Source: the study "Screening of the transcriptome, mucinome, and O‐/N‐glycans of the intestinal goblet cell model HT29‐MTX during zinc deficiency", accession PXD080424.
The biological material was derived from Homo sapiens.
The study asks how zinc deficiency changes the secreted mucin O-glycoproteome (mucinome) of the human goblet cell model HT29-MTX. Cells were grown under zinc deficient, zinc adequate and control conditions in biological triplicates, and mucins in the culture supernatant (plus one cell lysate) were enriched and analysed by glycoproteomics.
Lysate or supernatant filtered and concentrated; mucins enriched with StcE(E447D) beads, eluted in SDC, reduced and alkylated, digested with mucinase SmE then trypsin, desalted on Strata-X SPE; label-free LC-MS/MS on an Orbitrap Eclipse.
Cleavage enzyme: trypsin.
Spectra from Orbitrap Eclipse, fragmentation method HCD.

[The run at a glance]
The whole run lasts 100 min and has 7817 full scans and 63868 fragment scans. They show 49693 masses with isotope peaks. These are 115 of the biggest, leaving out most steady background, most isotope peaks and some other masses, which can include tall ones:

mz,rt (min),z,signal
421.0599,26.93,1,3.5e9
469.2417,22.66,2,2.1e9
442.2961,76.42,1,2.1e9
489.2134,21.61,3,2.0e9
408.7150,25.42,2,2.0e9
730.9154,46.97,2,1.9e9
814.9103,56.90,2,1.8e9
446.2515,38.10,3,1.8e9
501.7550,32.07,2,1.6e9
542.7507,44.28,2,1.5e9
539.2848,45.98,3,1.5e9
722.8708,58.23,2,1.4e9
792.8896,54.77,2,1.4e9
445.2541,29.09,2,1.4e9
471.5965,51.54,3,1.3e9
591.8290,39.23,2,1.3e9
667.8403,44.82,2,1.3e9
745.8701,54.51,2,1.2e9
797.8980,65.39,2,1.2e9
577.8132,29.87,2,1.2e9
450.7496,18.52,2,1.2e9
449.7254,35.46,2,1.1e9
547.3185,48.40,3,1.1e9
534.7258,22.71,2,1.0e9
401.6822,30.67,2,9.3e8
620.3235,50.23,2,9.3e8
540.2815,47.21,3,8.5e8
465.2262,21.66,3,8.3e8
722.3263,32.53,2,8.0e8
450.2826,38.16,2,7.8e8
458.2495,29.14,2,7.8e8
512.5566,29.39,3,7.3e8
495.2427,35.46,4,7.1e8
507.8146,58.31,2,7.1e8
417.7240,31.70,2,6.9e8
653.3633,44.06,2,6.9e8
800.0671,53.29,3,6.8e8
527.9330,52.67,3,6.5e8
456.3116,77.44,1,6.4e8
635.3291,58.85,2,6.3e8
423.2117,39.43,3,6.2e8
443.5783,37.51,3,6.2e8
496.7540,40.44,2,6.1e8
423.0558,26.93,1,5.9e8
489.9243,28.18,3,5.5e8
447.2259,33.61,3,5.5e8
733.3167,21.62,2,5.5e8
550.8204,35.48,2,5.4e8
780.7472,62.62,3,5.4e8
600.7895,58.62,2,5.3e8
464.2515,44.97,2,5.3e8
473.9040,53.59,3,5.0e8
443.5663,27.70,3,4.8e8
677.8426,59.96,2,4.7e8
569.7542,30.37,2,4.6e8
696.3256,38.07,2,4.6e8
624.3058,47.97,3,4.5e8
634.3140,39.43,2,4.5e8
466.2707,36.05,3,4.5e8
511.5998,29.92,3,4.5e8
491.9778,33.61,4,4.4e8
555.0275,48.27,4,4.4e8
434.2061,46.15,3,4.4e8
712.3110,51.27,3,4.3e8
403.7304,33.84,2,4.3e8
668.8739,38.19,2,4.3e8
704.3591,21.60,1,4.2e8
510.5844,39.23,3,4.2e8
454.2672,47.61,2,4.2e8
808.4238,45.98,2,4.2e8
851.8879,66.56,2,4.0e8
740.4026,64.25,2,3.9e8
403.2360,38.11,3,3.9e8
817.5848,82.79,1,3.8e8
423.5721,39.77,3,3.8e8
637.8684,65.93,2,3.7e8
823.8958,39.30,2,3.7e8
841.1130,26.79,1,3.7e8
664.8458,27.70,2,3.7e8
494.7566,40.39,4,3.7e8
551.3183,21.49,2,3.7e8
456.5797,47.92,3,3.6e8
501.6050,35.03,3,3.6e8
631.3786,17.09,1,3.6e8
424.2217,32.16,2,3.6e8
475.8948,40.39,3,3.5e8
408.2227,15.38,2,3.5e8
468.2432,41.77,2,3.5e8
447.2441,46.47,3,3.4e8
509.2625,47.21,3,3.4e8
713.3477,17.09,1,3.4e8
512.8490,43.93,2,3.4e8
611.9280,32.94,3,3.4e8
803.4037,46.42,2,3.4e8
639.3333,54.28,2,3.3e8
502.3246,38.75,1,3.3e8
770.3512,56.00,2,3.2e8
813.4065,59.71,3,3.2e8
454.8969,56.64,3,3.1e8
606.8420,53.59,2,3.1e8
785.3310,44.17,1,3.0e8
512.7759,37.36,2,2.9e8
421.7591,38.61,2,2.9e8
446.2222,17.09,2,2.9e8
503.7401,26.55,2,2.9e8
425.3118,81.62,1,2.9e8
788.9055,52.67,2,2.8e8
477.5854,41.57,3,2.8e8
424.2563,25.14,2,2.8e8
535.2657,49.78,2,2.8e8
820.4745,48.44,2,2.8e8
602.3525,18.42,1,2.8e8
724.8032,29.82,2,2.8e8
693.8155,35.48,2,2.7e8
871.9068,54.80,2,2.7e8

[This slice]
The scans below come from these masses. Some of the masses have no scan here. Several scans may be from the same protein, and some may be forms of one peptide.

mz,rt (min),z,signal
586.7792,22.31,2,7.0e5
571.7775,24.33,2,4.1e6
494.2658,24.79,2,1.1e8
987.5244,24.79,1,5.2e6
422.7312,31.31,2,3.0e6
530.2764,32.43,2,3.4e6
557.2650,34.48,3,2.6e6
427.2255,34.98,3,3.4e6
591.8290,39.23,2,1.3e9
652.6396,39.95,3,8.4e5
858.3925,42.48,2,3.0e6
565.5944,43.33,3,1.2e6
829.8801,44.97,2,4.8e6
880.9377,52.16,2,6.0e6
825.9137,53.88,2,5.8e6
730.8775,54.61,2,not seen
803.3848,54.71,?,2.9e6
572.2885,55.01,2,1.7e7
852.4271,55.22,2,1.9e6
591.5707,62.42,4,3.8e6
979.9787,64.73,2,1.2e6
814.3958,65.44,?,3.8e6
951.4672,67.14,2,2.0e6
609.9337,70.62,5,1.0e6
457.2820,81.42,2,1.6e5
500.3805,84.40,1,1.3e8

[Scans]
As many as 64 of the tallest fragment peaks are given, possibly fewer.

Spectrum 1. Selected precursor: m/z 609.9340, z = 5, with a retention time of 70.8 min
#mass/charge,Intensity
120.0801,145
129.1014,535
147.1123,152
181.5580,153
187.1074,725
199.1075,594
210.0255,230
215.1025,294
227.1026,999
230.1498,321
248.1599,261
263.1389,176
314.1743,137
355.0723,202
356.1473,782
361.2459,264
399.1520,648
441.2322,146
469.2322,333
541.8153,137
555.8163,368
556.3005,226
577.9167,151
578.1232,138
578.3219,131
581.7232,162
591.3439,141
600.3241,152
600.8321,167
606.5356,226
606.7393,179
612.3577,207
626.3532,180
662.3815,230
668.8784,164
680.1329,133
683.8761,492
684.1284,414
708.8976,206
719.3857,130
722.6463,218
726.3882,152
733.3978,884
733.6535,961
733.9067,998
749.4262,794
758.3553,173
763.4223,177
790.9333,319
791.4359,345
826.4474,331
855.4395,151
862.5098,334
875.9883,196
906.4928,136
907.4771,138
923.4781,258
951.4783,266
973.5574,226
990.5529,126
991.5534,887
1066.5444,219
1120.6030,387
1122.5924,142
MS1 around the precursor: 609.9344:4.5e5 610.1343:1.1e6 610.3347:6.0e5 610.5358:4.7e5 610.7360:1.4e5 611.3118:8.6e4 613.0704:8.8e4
Hits:
  DVVVGRHPLHLLEDAVTKPELRPC(+57.02)PTP [90%]
Source protein: Agrin (AGRN, O00468)
Assigned peaks: 187.1074: a2 | 199.1075: y2-18 | 215.1025: b2 | 314.1743: b3 | 555.8163: b10^2 | 606.5356: precursor-17^5 | 606.7393: precursor-17^5 M+1 | 612.3577: b11^2 | 626.3532: b6 | 733.3978: y13^2 | 763.4223: b7 | 790.9333: b14^2 | 791.4359: b14^2 M+1 | 826.4474: b15^2 | 855.4395: y15^2 | 875.9883: b16^2 | 951.4783: y8-18 | 973.5574: b9 | 990.5529: b18^2 | 1066.5444: y9

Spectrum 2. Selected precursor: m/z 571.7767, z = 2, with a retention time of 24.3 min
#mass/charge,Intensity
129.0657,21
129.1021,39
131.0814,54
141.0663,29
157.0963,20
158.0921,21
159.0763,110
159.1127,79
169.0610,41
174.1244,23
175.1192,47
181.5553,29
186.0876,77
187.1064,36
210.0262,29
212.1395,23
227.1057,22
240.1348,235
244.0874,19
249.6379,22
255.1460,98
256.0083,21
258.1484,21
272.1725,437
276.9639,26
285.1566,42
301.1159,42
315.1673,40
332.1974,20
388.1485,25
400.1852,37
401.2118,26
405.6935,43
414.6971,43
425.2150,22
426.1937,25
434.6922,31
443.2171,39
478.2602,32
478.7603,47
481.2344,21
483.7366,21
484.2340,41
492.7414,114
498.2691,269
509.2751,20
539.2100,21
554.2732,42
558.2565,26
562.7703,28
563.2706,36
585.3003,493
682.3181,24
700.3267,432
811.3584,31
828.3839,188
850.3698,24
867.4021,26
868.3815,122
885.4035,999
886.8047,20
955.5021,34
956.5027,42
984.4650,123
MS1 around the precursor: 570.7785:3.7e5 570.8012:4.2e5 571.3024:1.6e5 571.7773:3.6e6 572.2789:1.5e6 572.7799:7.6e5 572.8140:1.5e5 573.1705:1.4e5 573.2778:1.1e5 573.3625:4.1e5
Hits:
  ASVGQDSPEPR [99%]
Source protein: Plexin domain-containing protein 2 (PLXDC2, Q6UX71)
Assigned peaks: 129.1021: internal VG-28 | 131.0814: a2 | 141.0663: b2-18 | 157.0963: internal VG | 158.0921: y1-17 | 159.0763: b2 | 159.1127: internal SV-28 | 175.1192: y1 | 186.0876: internal GQ | 187.1064: internal SV | 240.1348: b3-18 | 255.1460: y2-17 | 258.1484: b3 | 272.1725: y2 | 285.1566: internal VGQ | 301.1159: internal GQD | 315.1673: b4 | 388.1485: internal GQDS | 400.1852: internal VGQD | 401.2118: y3 | 405.6935: y7-18^2 | 414.6971: y7^2 | 425.2150: b5-18 | 426.1937: b5-17 | 434.6922: y8-17^2 | 481.2344: y4-17 | 483.7366: y9-18^2 | 484.2340: y9-17^2 | 492.7414: y9^2 | 498.2691: y4 | 558.2565: b6 | 562.7703: precursor-18^2 | 563.2706: precursor-17^2 | 585.3003: y5 | 682.3181: y6-18 | 700.3267: y6 | 811.3584: y7-17 | 828.3839: y7 | 867.4021: y8-18 | 868.3815: y8-17 | 885.4035: y8 | 984.4650: y9

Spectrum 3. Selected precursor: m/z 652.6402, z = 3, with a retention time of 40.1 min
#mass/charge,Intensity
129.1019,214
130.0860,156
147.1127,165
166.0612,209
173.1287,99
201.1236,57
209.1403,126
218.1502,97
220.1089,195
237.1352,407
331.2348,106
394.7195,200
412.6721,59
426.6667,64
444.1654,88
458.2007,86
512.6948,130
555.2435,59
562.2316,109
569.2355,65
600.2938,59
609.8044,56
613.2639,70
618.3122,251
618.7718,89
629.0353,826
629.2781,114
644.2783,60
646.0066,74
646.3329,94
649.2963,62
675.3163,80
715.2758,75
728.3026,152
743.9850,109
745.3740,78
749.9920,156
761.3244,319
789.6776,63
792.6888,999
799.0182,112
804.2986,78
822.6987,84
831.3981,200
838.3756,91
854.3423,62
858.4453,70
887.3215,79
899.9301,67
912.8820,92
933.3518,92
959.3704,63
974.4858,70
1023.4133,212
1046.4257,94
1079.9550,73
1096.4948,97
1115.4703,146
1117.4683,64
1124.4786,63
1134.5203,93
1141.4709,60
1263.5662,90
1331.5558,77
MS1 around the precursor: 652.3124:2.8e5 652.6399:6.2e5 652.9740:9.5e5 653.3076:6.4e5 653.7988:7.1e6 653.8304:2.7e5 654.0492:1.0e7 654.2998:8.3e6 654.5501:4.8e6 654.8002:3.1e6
Hits:
  SFHHEESLEELPETSGK [90%]
Source protein: Bone morphogenetic protein 2 (BMP2, P12643)
Assigned peaks: 129.1019: y1-18 | 130.0860: y1-17 | 147.1127: y1 | 600.2938: y6-18 | 613.2639: b10^2 | 618.3122: y6 | 854.3423: b7

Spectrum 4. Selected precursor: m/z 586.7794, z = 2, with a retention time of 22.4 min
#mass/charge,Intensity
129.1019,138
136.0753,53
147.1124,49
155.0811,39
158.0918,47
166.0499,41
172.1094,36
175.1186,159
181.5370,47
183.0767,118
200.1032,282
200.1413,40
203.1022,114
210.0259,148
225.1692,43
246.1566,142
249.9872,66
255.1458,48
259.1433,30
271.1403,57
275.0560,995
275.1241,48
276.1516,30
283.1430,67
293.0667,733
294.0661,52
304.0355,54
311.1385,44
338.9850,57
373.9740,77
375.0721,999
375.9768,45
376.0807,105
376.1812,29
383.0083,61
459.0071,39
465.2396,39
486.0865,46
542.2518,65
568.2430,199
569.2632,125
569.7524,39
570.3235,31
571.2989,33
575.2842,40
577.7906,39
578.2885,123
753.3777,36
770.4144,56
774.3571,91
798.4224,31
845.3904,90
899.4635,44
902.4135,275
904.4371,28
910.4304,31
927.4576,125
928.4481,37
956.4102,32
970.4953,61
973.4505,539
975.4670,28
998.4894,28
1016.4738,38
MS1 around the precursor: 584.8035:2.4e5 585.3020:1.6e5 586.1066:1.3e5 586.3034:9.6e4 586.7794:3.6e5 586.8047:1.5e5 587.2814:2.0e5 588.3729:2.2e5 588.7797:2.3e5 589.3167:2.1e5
Hits:
  AQAGANTRPCPS [75%]
  something else [25%]
Source protein: Basement membrane-specific heparan sulfate proteoglycan core protein (HSPG2, P98160), if the peptide is right
Assigned peaks: 172.1094: a2 | 183.0767: b2-17 | 200.1032: b2 | 203.1022: y2 | 271.1403: b3 | 311.1385: b4-17 | 542.2518: y11-18^2 | 774.3571: y7 | 845.3904: y8 | 902.4135: y9 | 973.4505: y10

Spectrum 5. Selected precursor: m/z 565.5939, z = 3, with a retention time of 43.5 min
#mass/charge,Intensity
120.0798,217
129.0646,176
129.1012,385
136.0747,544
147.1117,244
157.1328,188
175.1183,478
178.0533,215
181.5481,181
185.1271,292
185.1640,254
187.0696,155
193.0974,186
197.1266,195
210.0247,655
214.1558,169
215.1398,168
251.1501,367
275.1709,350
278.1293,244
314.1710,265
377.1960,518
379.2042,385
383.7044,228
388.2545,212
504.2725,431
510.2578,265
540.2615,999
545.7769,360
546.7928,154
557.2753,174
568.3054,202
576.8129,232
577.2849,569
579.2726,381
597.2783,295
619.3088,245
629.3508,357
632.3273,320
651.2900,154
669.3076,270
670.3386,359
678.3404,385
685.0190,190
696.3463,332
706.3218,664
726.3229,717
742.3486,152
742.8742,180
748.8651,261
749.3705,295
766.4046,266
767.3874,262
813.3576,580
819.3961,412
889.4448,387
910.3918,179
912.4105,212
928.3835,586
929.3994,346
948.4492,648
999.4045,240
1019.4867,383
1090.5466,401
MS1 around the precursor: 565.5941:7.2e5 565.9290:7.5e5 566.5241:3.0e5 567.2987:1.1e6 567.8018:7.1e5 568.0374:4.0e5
Hits:
  LHQMSVADSGEYVCR [99%]
Source protein: Basement membrane-specific heparan sulfate proteoglycan core protein (HSPG2, P98160)
Assigned peaks: 136.0747: imm. Y | 175.1183: y1 | 251.1501: b2 | 278.1293: y2 | 377.1960: y3 | 379.2042: b3 | 510.2578: b4 | 540.2615: y4 | 579.2726: b5-18 | 597.2783: b5 | 651.2900: y5-18 | 669.3076: y5 | 678.3404: b6-18 | 696.3463: b6 | 726.3229: y6 | 749.3705: b7-18 | 767.3874: b7 | 813.3576: y7 | 928.3835: y8 | 999.4045: y9

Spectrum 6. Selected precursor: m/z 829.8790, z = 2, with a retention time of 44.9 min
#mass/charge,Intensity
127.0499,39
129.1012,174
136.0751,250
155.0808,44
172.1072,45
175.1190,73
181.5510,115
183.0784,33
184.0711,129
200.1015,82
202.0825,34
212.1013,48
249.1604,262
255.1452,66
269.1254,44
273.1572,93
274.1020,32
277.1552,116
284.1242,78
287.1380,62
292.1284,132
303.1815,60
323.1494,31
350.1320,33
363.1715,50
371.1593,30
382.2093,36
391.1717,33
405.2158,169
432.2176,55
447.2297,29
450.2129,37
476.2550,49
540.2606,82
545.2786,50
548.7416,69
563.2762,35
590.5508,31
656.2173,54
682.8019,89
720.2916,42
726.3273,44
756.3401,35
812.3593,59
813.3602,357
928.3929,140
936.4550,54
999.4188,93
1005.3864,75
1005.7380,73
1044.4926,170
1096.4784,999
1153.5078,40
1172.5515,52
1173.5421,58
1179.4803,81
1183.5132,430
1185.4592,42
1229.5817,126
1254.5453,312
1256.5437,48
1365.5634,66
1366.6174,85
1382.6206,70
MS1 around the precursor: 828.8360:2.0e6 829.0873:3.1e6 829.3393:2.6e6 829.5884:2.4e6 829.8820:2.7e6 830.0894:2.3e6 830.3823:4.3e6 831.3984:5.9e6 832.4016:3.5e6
Hits:
  LYQASPADSGEYVCR [99%]
Source protein: Basement membrane-specific heparan sulfate proteoglycan core protein (HSPG2, P98160)
Assigned peaks: 136.0751: imm. Y | 175.1190: y1 | 249.1604: a2 | 269.1254: internal QAS-18 | 277.1552: b2 | 284.1242: internal PAD | 287.1380: internal QAS | 292.1284: internal YQ | 371.1593: internal SPAD | 405.2158: b3 | 476.2550: b4 | 540.2606: y4 | 545.2786: b5-18 | 548.7416: y10^2 | 563.2762: b5 | 682.8019: y13-18^2 | 726.3273: y6 | 813.3602: y7 | 928.3929: y8 | 999.4188: y9 | 1096.4784: y10 | 1183.5132: y11 | 1254.5453: y12 | 1365.5634: y13-17 | 1382.6206: y13

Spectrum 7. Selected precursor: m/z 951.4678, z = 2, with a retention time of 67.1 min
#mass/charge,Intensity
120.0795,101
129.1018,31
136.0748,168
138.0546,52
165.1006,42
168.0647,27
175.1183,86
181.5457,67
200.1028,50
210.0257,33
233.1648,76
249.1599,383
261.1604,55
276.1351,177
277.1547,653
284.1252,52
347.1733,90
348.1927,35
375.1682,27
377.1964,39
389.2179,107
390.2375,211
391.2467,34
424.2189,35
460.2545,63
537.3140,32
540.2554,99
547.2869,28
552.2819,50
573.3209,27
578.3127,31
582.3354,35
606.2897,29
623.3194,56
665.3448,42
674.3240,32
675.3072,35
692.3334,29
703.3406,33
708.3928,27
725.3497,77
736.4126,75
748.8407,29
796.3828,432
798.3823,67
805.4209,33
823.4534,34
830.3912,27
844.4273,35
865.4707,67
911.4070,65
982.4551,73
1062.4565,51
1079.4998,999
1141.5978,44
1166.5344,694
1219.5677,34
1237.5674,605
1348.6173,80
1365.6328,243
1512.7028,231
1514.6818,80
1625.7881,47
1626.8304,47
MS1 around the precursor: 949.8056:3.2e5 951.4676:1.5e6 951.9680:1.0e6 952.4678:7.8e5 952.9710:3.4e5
Hits:
  LYIFQASPADAGQYVCR [99%]
Source protein: Basement membrane-specific heparan sulfate proteoglycan core protein (HSPG2, P98160)
Assigned peaks: 120.0795: imm. F | 136.0748: imm. Y | 175.1183: y1 | 200.1028: internal QA | 233.1648: internal IF-28 | 249.1599: a2 | 261.1604: internal IF | 276.1351: internal FQ | 277.1547: b2 | 284.1252: internal PAD | 347.1733: internal FQA | 377.1964: y3 | 389.2179: internal IFQ | 390.2375: b3 | 537.3140: b4 | 540.2554: y4 | 552.2819: internal YIFQ | 674.3240: y13-18^2 | 725.3497: y6 | 736.4126: b6 | 796.3828: y7 | 805.4209: b7-18 | 823.4534: b7 | 911.4070: y8 | 982.4551: y9 | 1062.4565: y10-17 | 1079.4998: y10 | 1166.5344: y11 | 1219.5677: y12-18 | 1237.5674: y12 | 1348.6173: y13-17 | 1365.6328: y13 | 1512.7028: y14 | 1625.7881: y15

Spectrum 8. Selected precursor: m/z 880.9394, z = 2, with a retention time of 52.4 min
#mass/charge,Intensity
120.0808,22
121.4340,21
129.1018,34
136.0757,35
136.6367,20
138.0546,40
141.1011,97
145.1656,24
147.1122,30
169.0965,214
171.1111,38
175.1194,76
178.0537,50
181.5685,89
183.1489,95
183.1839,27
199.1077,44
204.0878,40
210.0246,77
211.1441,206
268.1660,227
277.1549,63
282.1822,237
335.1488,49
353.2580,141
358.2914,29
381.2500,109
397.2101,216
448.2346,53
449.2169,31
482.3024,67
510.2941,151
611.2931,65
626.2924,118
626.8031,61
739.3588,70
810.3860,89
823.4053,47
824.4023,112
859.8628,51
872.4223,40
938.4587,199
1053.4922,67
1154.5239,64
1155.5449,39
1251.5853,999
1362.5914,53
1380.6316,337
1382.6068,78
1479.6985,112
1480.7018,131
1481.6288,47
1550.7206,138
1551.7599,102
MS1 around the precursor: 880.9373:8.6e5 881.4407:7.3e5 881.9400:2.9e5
Hits:
  LPAVEPTDQAQYLC(+57.02)R [99%]
Source protein: Basement membrane-specific heparan sulfate proteoglycan core protein (HSPG2, P98160)
Assigned peaks: 136.0757: imm. Y | 141.1011: internal PA-28 | 169.0965: internal PA | 175.1194: y1 | 183.1489: a2 | 199.1077: internal PT | 211.1441: b2 | 268.1660: internal PAV | 277.1549: internal YL | 282.1822: b3 | 335.1488: y2 | 353.2580: a4 | 381.2500: b4 | 397.2101: internal PAVE | 448.2346: y3 | 510.2941: b5 | 611.2931: y4 | 626.2924: y10^2 | 739.3588: y5 | 810.3860: y6 | 823.4053: b8 | 824.4023: y14^2 | 872.4223: precursor-17^2 | 938.4587: y7 | 1053.4922: y8 | 1154.5239: y9 | 1251.5853: y10 | 1362.5914: y11-18 | 1380.6316: y11 | 1479.6985: y12 | 1480.7018: y12 M+1 | 1550.7206: y13

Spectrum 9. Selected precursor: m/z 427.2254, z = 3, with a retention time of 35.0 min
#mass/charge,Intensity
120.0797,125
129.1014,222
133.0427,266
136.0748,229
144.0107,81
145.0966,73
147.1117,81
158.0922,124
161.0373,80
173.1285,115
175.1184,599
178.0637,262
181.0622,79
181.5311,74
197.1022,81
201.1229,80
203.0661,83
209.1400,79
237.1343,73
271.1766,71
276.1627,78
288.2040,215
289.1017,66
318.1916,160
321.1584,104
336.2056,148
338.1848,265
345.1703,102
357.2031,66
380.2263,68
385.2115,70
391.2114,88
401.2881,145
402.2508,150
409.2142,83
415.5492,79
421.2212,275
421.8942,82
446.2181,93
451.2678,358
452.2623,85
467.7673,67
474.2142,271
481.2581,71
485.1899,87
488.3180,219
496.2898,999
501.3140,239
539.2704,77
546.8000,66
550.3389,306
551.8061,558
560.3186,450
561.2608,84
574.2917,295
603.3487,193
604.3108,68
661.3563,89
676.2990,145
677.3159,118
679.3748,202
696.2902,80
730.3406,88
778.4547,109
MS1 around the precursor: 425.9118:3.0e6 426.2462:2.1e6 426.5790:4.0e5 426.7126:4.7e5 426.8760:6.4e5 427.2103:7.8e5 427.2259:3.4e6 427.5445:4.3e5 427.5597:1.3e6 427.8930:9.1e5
Hits:
  C(+57.02)QGRVEVLYR [99%]
Source protein: Scavenger receptor cysteine-rich domain-containing protein DMBT1 (DMBT1, Q9UGM3)
Assigned peaks: 133.0427: a1 | 136.0748: imm. Y | 158.0922: y1-17 | 175.1184: y1 | 289.1017: b2 | 321.1584: y2-17 | 338.1848: y2 | 421.2212: precursor-18^3 | 451.2678: y3 | 485.1899: b4-17 | 496.2898: y8^2 | 550.3389: y4 | 551.8061: y9-17^2 | 560.3186: y9^2 | 661.3563: y5-18 | 679.3748: y5 | 730.3406: b6 | 778.4547: y6

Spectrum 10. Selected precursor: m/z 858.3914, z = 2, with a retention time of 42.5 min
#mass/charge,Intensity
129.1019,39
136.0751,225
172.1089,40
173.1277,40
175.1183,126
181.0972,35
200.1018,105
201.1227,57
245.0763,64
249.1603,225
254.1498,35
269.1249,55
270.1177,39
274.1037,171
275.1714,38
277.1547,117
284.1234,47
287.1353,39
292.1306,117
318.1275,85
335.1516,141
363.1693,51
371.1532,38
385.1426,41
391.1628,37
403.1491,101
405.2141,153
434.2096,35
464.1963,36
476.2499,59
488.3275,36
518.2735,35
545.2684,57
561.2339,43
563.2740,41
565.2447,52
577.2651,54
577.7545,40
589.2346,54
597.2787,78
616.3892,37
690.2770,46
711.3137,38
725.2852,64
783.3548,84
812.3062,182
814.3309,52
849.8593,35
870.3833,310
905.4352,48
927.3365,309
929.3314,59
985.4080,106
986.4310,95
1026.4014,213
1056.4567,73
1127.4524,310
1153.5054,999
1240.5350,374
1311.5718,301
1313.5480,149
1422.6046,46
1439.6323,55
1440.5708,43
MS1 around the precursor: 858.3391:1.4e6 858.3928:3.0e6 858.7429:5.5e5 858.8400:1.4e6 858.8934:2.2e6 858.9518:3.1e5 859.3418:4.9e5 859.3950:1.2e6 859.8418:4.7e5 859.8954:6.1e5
Compared with scan 6, this peptide measures about 57.02 Da heavier. Recurring here: scan 6's b2, b3, b4, b5 and y1. Moved by the same mass: scan 6's y4 to 597.2787, y6 to 783.3548, y7 to 870.3833, y8 to 985.4080, y9 to 1056.4567.
Hits:
  LYQASPADSGEYVC(+57.02)R [99%]
Source protein: Basement membrane-specific heparan sulfate proteoglycan core protein (HSPG2, P98160)
Assigned peaks: 136.0751: imm. Y | 172.1089: internal QA-28 | 175.1183: y1 | 200.1018: internal QA | 249.1603: a2 | 269.1249: internal QAS-18 | 274.1037: internal ADS | 277.1547: b2 | 284.1234: internal PAD | 287.1353: internal QAS | 292.1306: internal YQ | 318.1275: y2-17 | 335.1516: y2 | 363.1693: internal YQA | 405.2141: b3 | 434.2096: y3 | 476.2499: b4 | 545.2684: b5-18 | 563.2740: b5 | 597.2787: y4 | 711.3137: y13-18^2 | 783.3548: y6 | 849.8593: precursor-17^2 | 870.3833: y7 | 985.4080: y8 | 1056.4567: y9 | 1153.5054: y10 | 1240.5350: y11 | 1311.5718: y12 | 1422.6046: y13-17 | 1439.6323: y13

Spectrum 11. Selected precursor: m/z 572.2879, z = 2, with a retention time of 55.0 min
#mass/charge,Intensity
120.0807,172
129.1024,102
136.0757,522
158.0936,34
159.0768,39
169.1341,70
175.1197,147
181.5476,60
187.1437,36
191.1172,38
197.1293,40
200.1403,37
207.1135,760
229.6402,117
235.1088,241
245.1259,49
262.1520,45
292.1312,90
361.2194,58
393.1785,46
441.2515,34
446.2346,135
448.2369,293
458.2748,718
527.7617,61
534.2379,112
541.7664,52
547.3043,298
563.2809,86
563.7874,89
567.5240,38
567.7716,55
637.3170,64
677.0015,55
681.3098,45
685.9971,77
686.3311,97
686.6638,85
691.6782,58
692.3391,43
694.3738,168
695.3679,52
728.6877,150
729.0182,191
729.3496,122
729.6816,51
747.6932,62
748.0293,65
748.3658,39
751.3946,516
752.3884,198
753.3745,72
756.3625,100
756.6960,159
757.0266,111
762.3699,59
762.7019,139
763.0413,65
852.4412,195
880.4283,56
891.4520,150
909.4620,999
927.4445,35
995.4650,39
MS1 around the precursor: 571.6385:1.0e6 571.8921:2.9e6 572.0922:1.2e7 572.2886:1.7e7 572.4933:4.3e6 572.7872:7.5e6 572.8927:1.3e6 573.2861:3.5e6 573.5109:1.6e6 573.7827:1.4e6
Hits:
  AYGTGFVGCLR [99%]
Source protein: Agrin (AGRN, O00468)
Assigned peaks: 120.0807: imm. F | 136.0757: imm. Y | 158.0936: y1-17 | 159.0768: internal GT | 175.1197: y1 | 207.1135: a2 | 235.1088: b2 | 292.1312: b3 | 393.1785: b4 | 446.2346: y9-18^2 | 448.2369: y4 | 527.7617: y10-18^2 | 547.3043: y5 | 563.2809: precursor-18^2 | 563.7874: precursor-18^2 M+1 | 694.3738: y6 | 751.3946: y7 | 852.4412: y8 | 891.4520: y9-18 | 909.4620: y9

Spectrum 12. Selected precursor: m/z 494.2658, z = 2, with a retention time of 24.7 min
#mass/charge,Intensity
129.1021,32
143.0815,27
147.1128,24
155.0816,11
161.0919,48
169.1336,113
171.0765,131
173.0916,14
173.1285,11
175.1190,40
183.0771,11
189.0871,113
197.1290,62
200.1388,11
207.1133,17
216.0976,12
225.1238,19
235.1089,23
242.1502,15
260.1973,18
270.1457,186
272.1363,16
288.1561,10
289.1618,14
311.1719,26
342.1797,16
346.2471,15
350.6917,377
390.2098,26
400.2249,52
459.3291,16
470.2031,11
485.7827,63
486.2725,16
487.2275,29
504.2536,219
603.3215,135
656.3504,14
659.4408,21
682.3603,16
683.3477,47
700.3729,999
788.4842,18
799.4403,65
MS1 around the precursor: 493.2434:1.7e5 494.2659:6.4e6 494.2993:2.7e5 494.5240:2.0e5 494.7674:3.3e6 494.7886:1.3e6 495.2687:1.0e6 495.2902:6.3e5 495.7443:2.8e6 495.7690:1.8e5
Hits:
  STVPVNTNR [99%]
Source protein: Agrin (AGRN, O00468)
Assigned peaks: 161.0919: a2 | 169.1336: internal VP-28 | 171.0765: b2-18 | 175.1190: y1 | 189.0871: b2 | 197.1290: internal VP | 216.0976: internal NT | 270.1457: b3-18 | 272.1363: y2-17 | 288.1561: b3 | 289.1618: y2 | 311.1719: internal PVN | 342.1797: y6-17^2 | 350.6917: y6^2 | 390.2098: y3 | 400.2249: y7^2 | 487.2275: y4-17 | 504.2536: y4 | 603.3215: y5 | 682.3603: y6-18 | 683.3477: y6-17 | 700.3729: y6 | 799.4403: y7

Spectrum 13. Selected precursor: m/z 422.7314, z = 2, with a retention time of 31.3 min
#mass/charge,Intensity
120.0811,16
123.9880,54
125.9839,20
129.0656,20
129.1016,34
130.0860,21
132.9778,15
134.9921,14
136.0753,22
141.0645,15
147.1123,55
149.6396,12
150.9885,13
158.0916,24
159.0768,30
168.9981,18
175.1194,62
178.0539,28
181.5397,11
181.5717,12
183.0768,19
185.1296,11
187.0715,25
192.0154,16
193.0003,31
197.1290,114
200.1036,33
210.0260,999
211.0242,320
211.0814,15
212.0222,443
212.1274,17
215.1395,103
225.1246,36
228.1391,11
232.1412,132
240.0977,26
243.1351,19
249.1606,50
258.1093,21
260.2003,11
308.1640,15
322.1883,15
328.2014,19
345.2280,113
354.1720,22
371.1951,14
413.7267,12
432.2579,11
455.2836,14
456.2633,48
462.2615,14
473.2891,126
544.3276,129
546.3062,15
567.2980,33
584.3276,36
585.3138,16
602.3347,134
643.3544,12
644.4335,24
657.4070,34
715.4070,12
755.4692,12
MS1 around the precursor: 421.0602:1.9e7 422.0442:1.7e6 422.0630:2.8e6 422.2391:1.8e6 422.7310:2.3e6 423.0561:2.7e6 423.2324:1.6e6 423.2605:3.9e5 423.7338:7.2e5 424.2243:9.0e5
Hits:
  ELEQLGR [95%]
Source protein: Plectin (PLEC, Q15149) (or a close relative)
Assigned peaks: 158.0916: y1-17 | 175.1194: y1 | 215.1395: a2 | 225.1246: b2-18 | 232.1412: y2 | 243.1351: b2 | 328.2014: y3-17 | 345.2280: y3 | 354.1720: b3-18 | 371.1951: internal LEQ | 413.7267: precursor-18^2 | 456.2633: y4-17 | 473.2891: y4 | 602.3347: y5 | 715.4070: y6

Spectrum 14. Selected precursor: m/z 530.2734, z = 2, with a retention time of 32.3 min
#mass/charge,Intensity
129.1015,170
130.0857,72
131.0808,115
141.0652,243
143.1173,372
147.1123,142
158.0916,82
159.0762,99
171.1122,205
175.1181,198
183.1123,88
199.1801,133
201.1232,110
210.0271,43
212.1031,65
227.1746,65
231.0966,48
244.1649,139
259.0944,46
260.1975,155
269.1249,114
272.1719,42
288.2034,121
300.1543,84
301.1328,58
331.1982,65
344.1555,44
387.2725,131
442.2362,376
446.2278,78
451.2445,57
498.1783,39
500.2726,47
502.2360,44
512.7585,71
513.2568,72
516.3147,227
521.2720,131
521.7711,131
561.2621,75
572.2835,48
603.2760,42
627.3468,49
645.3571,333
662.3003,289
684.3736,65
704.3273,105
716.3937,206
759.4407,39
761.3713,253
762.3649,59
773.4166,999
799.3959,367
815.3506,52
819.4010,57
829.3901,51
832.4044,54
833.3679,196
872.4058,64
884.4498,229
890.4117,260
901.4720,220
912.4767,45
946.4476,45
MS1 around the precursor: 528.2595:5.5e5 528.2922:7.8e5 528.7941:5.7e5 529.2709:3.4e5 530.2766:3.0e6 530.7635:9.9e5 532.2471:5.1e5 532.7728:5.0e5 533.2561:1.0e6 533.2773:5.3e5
Hits:
  GTQGAEEVLR [90%]
Source protein: Plectin (PLEC, Q15149)
Assigned peaks: 131.0808: a2 | 141.0652: b2-18 | 158.0916: y1-17 | 159.0762: b2 | 175.1181: y1 | 231.0966: internal EE-28 | 259.0944: internal EE | 269.1249: b3-18 | 288.2034: y2 | 344.1555: b4 | 387.2725: y3 | 442.2362: y8-18^2 | 451.2445: y8^2 | 516.3147: y4 | 521.2720: precursor-18^2 | 521.7711: precursor-18^2 M+1 | 627.3468: y5-18 | 645.3571: y5 | 716.3937: y6 | 773.4166: y7 | 884.4498: y8-17 | 901.4720: y8

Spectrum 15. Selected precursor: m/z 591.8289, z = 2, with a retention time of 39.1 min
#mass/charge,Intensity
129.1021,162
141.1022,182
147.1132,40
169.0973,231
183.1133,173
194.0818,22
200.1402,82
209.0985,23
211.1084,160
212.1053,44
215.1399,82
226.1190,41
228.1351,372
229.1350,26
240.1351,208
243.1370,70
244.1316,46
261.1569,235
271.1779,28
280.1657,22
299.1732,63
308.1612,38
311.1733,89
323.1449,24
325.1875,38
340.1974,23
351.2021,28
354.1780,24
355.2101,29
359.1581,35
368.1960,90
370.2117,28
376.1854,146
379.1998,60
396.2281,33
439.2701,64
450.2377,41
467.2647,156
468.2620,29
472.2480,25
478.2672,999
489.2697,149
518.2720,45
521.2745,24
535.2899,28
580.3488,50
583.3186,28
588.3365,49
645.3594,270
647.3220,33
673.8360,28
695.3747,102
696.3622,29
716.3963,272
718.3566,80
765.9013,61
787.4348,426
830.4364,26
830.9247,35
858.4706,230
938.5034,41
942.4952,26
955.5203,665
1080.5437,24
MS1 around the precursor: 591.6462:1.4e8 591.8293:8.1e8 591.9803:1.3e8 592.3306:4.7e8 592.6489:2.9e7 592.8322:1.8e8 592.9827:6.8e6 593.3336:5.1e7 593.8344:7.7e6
Hits: no confident match

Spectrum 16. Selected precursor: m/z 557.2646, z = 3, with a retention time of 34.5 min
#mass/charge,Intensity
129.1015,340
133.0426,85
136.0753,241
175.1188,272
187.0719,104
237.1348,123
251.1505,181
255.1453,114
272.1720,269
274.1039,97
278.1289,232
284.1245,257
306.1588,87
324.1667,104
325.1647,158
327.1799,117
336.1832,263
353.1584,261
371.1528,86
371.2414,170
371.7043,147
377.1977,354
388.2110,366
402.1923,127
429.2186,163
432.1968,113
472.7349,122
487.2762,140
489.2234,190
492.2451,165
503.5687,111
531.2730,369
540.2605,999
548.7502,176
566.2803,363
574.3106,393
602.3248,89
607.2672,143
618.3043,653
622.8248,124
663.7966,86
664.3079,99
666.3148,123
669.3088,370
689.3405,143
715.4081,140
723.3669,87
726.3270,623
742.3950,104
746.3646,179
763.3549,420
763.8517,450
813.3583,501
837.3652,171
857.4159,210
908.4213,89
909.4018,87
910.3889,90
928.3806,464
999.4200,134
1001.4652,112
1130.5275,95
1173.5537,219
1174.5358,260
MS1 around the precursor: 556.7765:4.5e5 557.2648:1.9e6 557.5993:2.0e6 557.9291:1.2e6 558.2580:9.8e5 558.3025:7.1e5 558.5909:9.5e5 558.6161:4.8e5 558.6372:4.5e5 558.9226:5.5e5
Hits:
  LHHVSPADSGEYVCR [99%]
Source protein: Basement membrane-specific heparan sulfate proteoglycan core protein (HSPG2, P98160)
Assigned peaks: 136.0753: imm. Y | 175.1188: y1 | 187.0719: internal AD | 237.1348: internal HV | 251.1505: b2 | 274.1039: internal ADS | 278.1289: y2 | 284.1245: internal PAD | 306.1588: internal HVS-18 | 324.1667: internal HVS | 327.1799: b6-18^2 | 336.1832: b6^2 | 371.7043: b7^2 | 377.1977: y3 | 388.2110: b3 | 429.2186: b8^2 | 472.7349: b9^2 | 487.2762: b4 | 492.2451: b10-18^2 | 540.2605: y4 | 574.3106: b5 | 669.3088: y5 | 726.3270: y6 | 742.3950: b7 | 813.3583: y7 | 857.4159: b8 | 928.3806: y8 | 999.4200: y9 | 1130.5275: b11

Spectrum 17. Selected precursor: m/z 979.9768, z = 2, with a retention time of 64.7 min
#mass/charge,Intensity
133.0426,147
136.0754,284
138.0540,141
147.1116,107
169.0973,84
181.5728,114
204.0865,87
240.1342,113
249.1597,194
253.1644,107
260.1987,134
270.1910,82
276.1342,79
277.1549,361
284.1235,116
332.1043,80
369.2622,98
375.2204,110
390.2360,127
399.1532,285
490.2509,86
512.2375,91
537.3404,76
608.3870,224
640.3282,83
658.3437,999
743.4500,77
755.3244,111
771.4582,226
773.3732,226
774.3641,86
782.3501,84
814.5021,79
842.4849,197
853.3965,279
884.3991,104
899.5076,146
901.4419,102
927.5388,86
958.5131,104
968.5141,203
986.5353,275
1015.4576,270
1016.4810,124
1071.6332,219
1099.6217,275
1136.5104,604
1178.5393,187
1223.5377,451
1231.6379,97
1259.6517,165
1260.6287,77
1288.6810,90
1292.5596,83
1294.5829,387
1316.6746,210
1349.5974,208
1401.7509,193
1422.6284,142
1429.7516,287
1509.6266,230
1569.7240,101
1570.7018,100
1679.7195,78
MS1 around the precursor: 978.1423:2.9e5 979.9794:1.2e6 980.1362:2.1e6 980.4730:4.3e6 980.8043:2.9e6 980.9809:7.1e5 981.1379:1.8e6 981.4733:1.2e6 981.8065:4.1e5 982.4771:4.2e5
Compared with scan 7, this peptide measures about 57.02 Da heavier. Shared peaks include scan 7's b2 and b3. Moved by the same mass: scan 7's y6 to 782.3501, y7 to 853.3965, y10 to 1136.5104, y11 to 1223.5377, y12 to 1294.5829.
Hits:
  LYIFQASPADAGQYVC(+57.02)R [99%]
Source protein: Basement membrane-specific heparan sulfate proteoglycan core protein (HSPG2, P98160)
Assigned peaks: 133.0426: imm. C(cam) | 136.0754: imm. Y | 249.1597: a2 | 277.1549: b2 | 284.1235: internal PAD | 390.2360: b3 | 782.3501: y6 | 853.3965: y7 | 1136.5104: y10 | 1223.5377: y11 | 1294.5829: y12 | 1422.6284: y13 | 1569.7240: y14

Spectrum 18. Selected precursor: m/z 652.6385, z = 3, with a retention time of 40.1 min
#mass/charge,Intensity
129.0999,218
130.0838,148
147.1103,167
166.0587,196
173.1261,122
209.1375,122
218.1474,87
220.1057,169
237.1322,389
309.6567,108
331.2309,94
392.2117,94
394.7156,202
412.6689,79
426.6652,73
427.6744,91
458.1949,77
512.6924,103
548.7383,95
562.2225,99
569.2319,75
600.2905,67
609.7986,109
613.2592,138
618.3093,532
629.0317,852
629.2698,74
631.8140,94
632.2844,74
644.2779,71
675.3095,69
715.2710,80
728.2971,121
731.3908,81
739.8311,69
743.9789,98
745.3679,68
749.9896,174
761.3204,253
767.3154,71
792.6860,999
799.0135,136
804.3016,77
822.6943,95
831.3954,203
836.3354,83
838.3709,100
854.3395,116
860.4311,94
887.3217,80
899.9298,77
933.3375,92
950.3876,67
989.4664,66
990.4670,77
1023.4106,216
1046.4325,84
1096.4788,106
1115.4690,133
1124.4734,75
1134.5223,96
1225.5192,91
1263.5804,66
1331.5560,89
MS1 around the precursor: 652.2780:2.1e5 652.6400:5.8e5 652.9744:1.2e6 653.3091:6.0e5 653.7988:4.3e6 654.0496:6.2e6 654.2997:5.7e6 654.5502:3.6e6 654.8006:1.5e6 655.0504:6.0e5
The same precursor as scan 3 and at about the same time. Shared peaks include that scan's b7, b10^2, y1 and y6.
Hits:
  SFHHEESLEELPETSGK [99%]
Source protein: Bone morphogenetic protein 2 (BMP2, P12643)
Assigned peaks: 130.0838: y1-17 | 147.1103: y1 | 309.6567: y6^2 | 392.2117: y4 | 427.6744: b7^2 | 548.7383: b9^2 | 600.2905: y6-18 | 613.2592: b10^2 | 618.3093: y6 | 731.3908: y7 | 767.3154: b6 | 836.3354: b7-18 | 854.3395: b7 | 860.4311: y8 | 989.4664: y9 | 990.4670: y9 M+1 | 1096.4788: b9 | 1225.5192: b10

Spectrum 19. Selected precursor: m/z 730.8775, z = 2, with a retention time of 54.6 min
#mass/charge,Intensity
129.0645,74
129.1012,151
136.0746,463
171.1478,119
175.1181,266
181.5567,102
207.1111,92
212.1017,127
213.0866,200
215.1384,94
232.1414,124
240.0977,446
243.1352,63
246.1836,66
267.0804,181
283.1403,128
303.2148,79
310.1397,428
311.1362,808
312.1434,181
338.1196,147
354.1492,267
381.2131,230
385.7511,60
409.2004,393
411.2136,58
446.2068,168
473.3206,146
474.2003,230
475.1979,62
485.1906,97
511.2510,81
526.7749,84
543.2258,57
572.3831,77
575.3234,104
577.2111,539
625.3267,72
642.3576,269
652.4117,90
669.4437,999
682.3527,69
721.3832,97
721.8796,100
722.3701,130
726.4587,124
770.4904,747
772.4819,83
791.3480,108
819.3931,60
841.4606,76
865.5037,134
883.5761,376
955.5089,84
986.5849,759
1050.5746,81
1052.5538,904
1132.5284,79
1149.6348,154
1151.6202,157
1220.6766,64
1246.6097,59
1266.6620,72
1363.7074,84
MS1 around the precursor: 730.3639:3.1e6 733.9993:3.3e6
Hits:
  PPDVPNAQPALEGR [99%]
Source protein: Complement decay-accelerating factor (CD55, P08174)
Assigned peaks: 175.1181: y1 | 232.1414: y2 | 283.1403: internal PNA | 310.1397: b3 | 381.2131: a4 | 409.2004: b4 | 526.7749: y10^2 | 625.3267: y6-17 | 642.3576: y6 | 682.3527: y13^2 | 721.8796: precursor-18^2 | 722.3701: precursor-17^2 | 819.3931: b8 | 841.4606: y8 | 955.5089: y9 | 1052.5538: y10 | 1151.6202: y11 | 1266.6620: y12 | 1363.7074: y13

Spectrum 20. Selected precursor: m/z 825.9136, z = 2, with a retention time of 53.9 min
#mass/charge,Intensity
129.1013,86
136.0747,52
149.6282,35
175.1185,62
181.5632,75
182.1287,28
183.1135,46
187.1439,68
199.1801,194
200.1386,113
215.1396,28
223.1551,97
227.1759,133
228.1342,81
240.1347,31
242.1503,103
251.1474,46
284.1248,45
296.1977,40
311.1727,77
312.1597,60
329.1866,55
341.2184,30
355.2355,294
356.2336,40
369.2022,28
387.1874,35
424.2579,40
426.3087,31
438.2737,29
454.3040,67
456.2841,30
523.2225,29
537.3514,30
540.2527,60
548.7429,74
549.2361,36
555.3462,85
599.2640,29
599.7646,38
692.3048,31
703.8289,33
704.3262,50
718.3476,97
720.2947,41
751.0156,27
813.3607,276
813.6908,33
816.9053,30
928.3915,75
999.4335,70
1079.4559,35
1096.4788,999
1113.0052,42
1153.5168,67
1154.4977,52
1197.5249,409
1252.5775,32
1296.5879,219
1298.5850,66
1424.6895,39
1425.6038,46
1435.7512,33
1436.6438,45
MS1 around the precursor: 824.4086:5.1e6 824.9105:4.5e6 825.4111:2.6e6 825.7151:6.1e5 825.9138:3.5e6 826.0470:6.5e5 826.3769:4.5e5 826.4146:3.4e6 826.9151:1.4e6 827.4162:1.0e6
Hits:
  LLQVTPADSGEYVCR [99%]
Source protein: Basement membrane-specific heparan sulfate proteoglycan core protein (HSPG2, P98160)
Assigned peaks: 136.0747: imm. Y | 175.1185: y1 | 199.1801: a2 | 200.1386: internal QV-28 | 227.1759: b2 | 228.1342: internal QV | 242.1503: internal LQ | 284.1248: internal PAD | 341.2184: internal LQV | 355.2355: b3 | 426.3087: a4 | 454.3040: b4 | 540.2527: y4 | 548.7429: y10^2 | 555.3462: b5 | 599.2640: y11^2 | 599.7646: y11^2 M+1 | 703.8289: y13-18^2 | 704.3262: y13-17^2 | 813.3607: y7 | 816.9053: precursor-18^2 | 928.3915: y8 | 999.4335: y9 | 1079.4559: y10-17 | 1096.4788: y10 | 1197.5249: y11 | 1296.5879: y12

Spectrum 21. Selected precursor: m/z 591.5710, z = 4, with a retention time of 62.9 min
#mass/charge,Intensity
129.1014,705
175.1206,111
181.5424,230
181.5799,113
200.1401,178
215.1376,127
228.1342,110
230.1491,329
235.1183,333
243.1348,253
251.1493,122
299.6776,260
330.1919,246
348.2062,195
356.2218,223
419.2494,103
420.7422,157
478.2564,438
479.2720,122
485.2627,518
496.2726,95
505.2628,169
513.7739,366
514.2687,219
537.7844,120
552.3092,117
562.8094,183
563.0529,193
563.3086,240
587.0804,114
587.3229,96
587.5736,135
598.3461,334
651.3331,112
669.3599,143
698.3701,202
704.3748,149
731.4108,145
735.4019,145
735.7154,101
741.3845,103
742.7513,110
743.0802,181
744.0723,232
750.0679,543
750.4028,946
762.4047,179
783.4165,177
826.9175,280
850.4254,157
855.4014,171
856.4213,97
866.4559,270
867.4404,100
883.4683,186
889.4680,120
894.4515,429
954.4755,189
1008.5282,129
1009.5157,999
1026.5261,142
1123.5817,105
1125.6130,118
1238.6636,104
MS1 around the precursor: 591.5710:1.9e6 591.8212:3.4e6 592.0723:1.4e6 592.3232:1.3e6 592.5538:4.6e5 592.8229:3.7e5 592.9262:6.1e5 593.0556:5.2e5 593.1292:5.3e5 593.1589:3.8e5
Hits:
  HPLHLLEDAVTKPELRPCPTP [99%]
Source protein: Agrin (AGRN, O00468)
Assigned peaks: 230.1491: internal TK | 235.1183: b2 | 243.1348: b4^2 | 251.1493: internal LH | 299.6776: b5^2 | 330.1919: b3-18 | 348.2062: b3 | 356.2218: b6^2 | 420.7422: b7^2 | 478.2564: b8^2 | 485.2627: b4 | 505.2628: y9^2 | 513.7739: b9^2 | 563.3086: b10^2 | 587.3229: precursor-17^4 | 587.5736: precursor-17^4 M+1 | 598.3461: b5 | 669.3599: y12^2 | 742.7513: y20^3 | 743.0802: y20^3 M+1 | 750.0679: b20^3 | 750.4028: b20^3 M+1 | 762.4047: y14^2 | 783.4165: y7 | 826.9175: y15^2 | 883.4683: y16^2 | 894.4515: y8-18 | 1008.5282: y18^2 | 1009.5157: y9 | 1026.5261: b9 | 1125.6130: b10 | 1238.6636: y11

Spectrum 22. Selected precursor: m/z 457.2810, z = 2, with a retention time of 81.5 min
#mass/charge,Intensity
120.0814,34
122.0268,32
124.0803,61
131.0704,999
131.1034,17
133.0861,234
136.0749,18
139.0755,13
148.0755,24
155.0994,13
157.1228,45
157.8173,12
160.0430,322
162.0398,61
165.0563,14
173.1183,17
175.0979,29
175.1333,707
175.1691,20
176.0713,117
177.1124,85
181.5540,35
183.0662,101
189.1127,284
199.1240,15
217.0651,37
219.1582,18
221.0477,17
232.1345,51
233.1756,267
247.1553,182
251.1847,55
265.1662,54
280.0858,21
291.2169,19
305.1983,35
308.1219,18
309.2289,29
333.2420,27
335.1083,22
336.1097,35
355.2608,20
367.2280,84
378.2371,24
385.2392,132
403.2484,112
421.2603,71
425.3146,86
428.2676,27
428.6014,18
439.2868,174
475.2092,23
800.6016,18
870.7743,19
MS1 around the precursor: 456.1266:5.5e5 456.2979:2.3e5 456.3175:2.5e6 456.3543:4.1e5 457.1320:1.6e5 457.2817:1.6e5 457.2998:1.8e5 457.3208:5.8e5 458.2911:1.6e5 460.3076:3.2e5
Hits: unassigned

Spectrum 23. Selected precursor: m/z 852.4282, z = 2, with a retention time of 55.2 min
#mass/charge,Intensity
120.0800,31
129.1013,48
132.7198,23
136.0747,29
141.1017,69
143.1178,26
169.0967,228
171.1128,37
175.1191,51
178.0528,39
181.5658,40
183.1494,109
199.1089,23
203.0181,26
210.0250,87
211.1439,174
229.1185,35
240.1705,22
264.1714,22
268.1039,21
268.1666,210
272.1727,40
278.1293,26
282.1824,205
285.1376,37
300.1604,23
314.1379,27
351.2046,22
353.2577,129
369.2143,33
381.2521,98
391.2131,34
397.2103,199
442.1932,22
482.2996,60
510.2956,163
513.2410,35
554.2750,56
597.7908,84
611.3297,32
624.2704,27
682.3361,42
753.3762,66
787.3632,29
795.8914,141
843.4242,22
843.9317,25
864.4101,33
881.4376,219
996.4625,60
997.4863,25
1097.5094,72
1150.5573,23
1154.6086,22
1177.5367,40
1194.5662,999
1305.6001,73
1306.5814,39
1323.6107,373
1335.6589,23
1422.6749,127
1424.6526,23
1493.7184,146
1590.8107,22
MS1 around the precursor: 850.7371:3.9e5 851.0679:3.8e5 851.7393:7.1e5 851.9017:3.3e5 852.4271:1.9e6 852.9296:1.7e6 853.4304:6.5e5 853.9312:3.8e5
Compared with scan 8, this peptide measures about 57.02 Da lighter. The peaks in common include scan 8's b2, b3, b4, b5 and y1. Moved by the same mass: that scan's y2 to 278.1293, y3 to 391.2131, y4 to 554.2750, y5 to 682.3361, y6 to 753.3762.
Hits:
  LPAVEPTDQAQYLCR [99%]
Source protein: Basement membrane-specific heparan sulfate proteoglycan core protein (HSPG2, P98160)
Assigned peaks: 136.0747: imm. Y | 141.1017: internal PA-28 | 143.1178: internal AV-28 | 169.0967: internal PA | 171.1128: internal AV | 175.1191: y1 | 183.1494: a2 | 199.1089: internal PT | 211.1439: b2 | 229.1185: internal VE | 264.1714: b3-18 | 268.1666: internal PAV | 278.1293: y2 | 282.1824: b3 | 314.1379: internal PTD | 353.2577: a4 | 381.2521: b4 | 391.2131: y3 | 397.2103: internal PAVE | 442.1932: internal PTDQ | 482.2996: a5 | 510.2956: b5 | 554.2750: y4 | 597.7908: y10^2 | 682.3361: y5 | 753.3762: y6 | 787.3632: y14-17^2 | 795.8914: y14^2 | 843.4242: precursor-18^2 | 843.9317: precursor-18^2 M+1 | 864.4101: y7-17 | 881.4376: y7 | 996.4625: y8 | 1097.5094: y9 | 1177.5367: y10-17 | 1194.5662: y10 | 1305.6001: y11-18 | 1306.5814: y11-17 | 1323.6107: y11 | 1422.6749: y12 | 1493.7184: y13

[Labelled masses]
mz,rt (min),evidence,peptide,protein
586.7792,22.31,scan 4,AQAGANTRPCPS (uncertain),"HSPG2, if the peptide is right"
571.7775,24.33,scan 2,ASVGQDSPEPR,PLXDC2
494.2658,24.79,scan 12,STVPVNTNR,AGRN
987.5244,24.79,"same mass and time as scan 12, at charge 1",STVPVNTNR,AGRN
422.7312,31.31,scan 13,ELEQLGR,PLEC (or a close relative)
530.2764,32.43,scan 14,GTQGAEEVLR,PLEC
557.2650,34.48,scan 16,LHHVSPADSGEYVCR,HSPG2
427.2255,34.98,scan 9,C(+57.02)QGRVEVLYR,DMBT1
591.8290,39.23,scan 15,not assigned,-
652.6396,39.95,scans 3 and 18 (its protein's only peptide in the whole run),SFHHEESLEELPETSGK,BMP2 (rests on one peptide)
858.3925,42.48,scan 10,LYQASPADSGEYVC(+57.02)R,HSPG2
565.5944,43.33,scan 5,LHQMSVADSGEYVCR,HSPG2
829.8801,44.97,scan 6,LYQASPADSGEYVCR,HSPG2
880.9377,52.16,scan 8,LPAVEPTDQAQYLC(+57.02)R,HSPG2
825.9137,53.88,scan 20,LLQVTPADSGEYVCR,HSPG2
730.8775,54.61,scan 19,PPDVPNAQPALEGR,CD55
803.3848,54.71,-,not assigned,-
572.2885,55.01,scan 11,AYGTGFVGCLR,AGRN
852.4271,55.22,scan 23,LPAVEPTDQAQYLCR,HSPG2
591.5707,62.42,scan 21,HPLHLLEDAVTKPELRPCPTP,AGRN
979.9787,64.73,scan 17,LYIFQASPADAGQYVC(+57.02)R,HSPG2
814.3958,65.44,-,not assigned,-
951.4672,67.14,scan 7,LYIFQASPADAGQYVCR,HSPG2
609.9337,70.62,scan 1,DVVVGRHPLHLLEDAVTKPELRPC(+57.02)PTP,AGRN
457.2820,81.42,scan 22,not assigned,-
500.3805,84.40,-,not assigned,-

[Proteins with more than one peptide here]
- Scans 1, 11, 12 and 21: 4 peptides of Agrin (AGRN, O00468). These scans cover residues 1966-1974 and 2031-2068 of its 2068 residues.
- Scans 5, 6, 7, 8, 10, 16, 17, 20 and 23: 6 peptides of Basement membrane-specific heparan sulfate proteoglycan core protein (HSPG2, P98160). These scans cover residues 1920-1934, 2296-2312, 2394-2408, 2490-2504, 2683-2697 and 2780-2794 of its 4391 residues. Scan 4 may belong here too.
- Scans 13 and 14: 2 peptides of Plectin (PLEC, Q15149). These scans cover residues 1234-1243 and 1338-1344 of its 4684 residues. 1 of the peptides could also come from a close relative.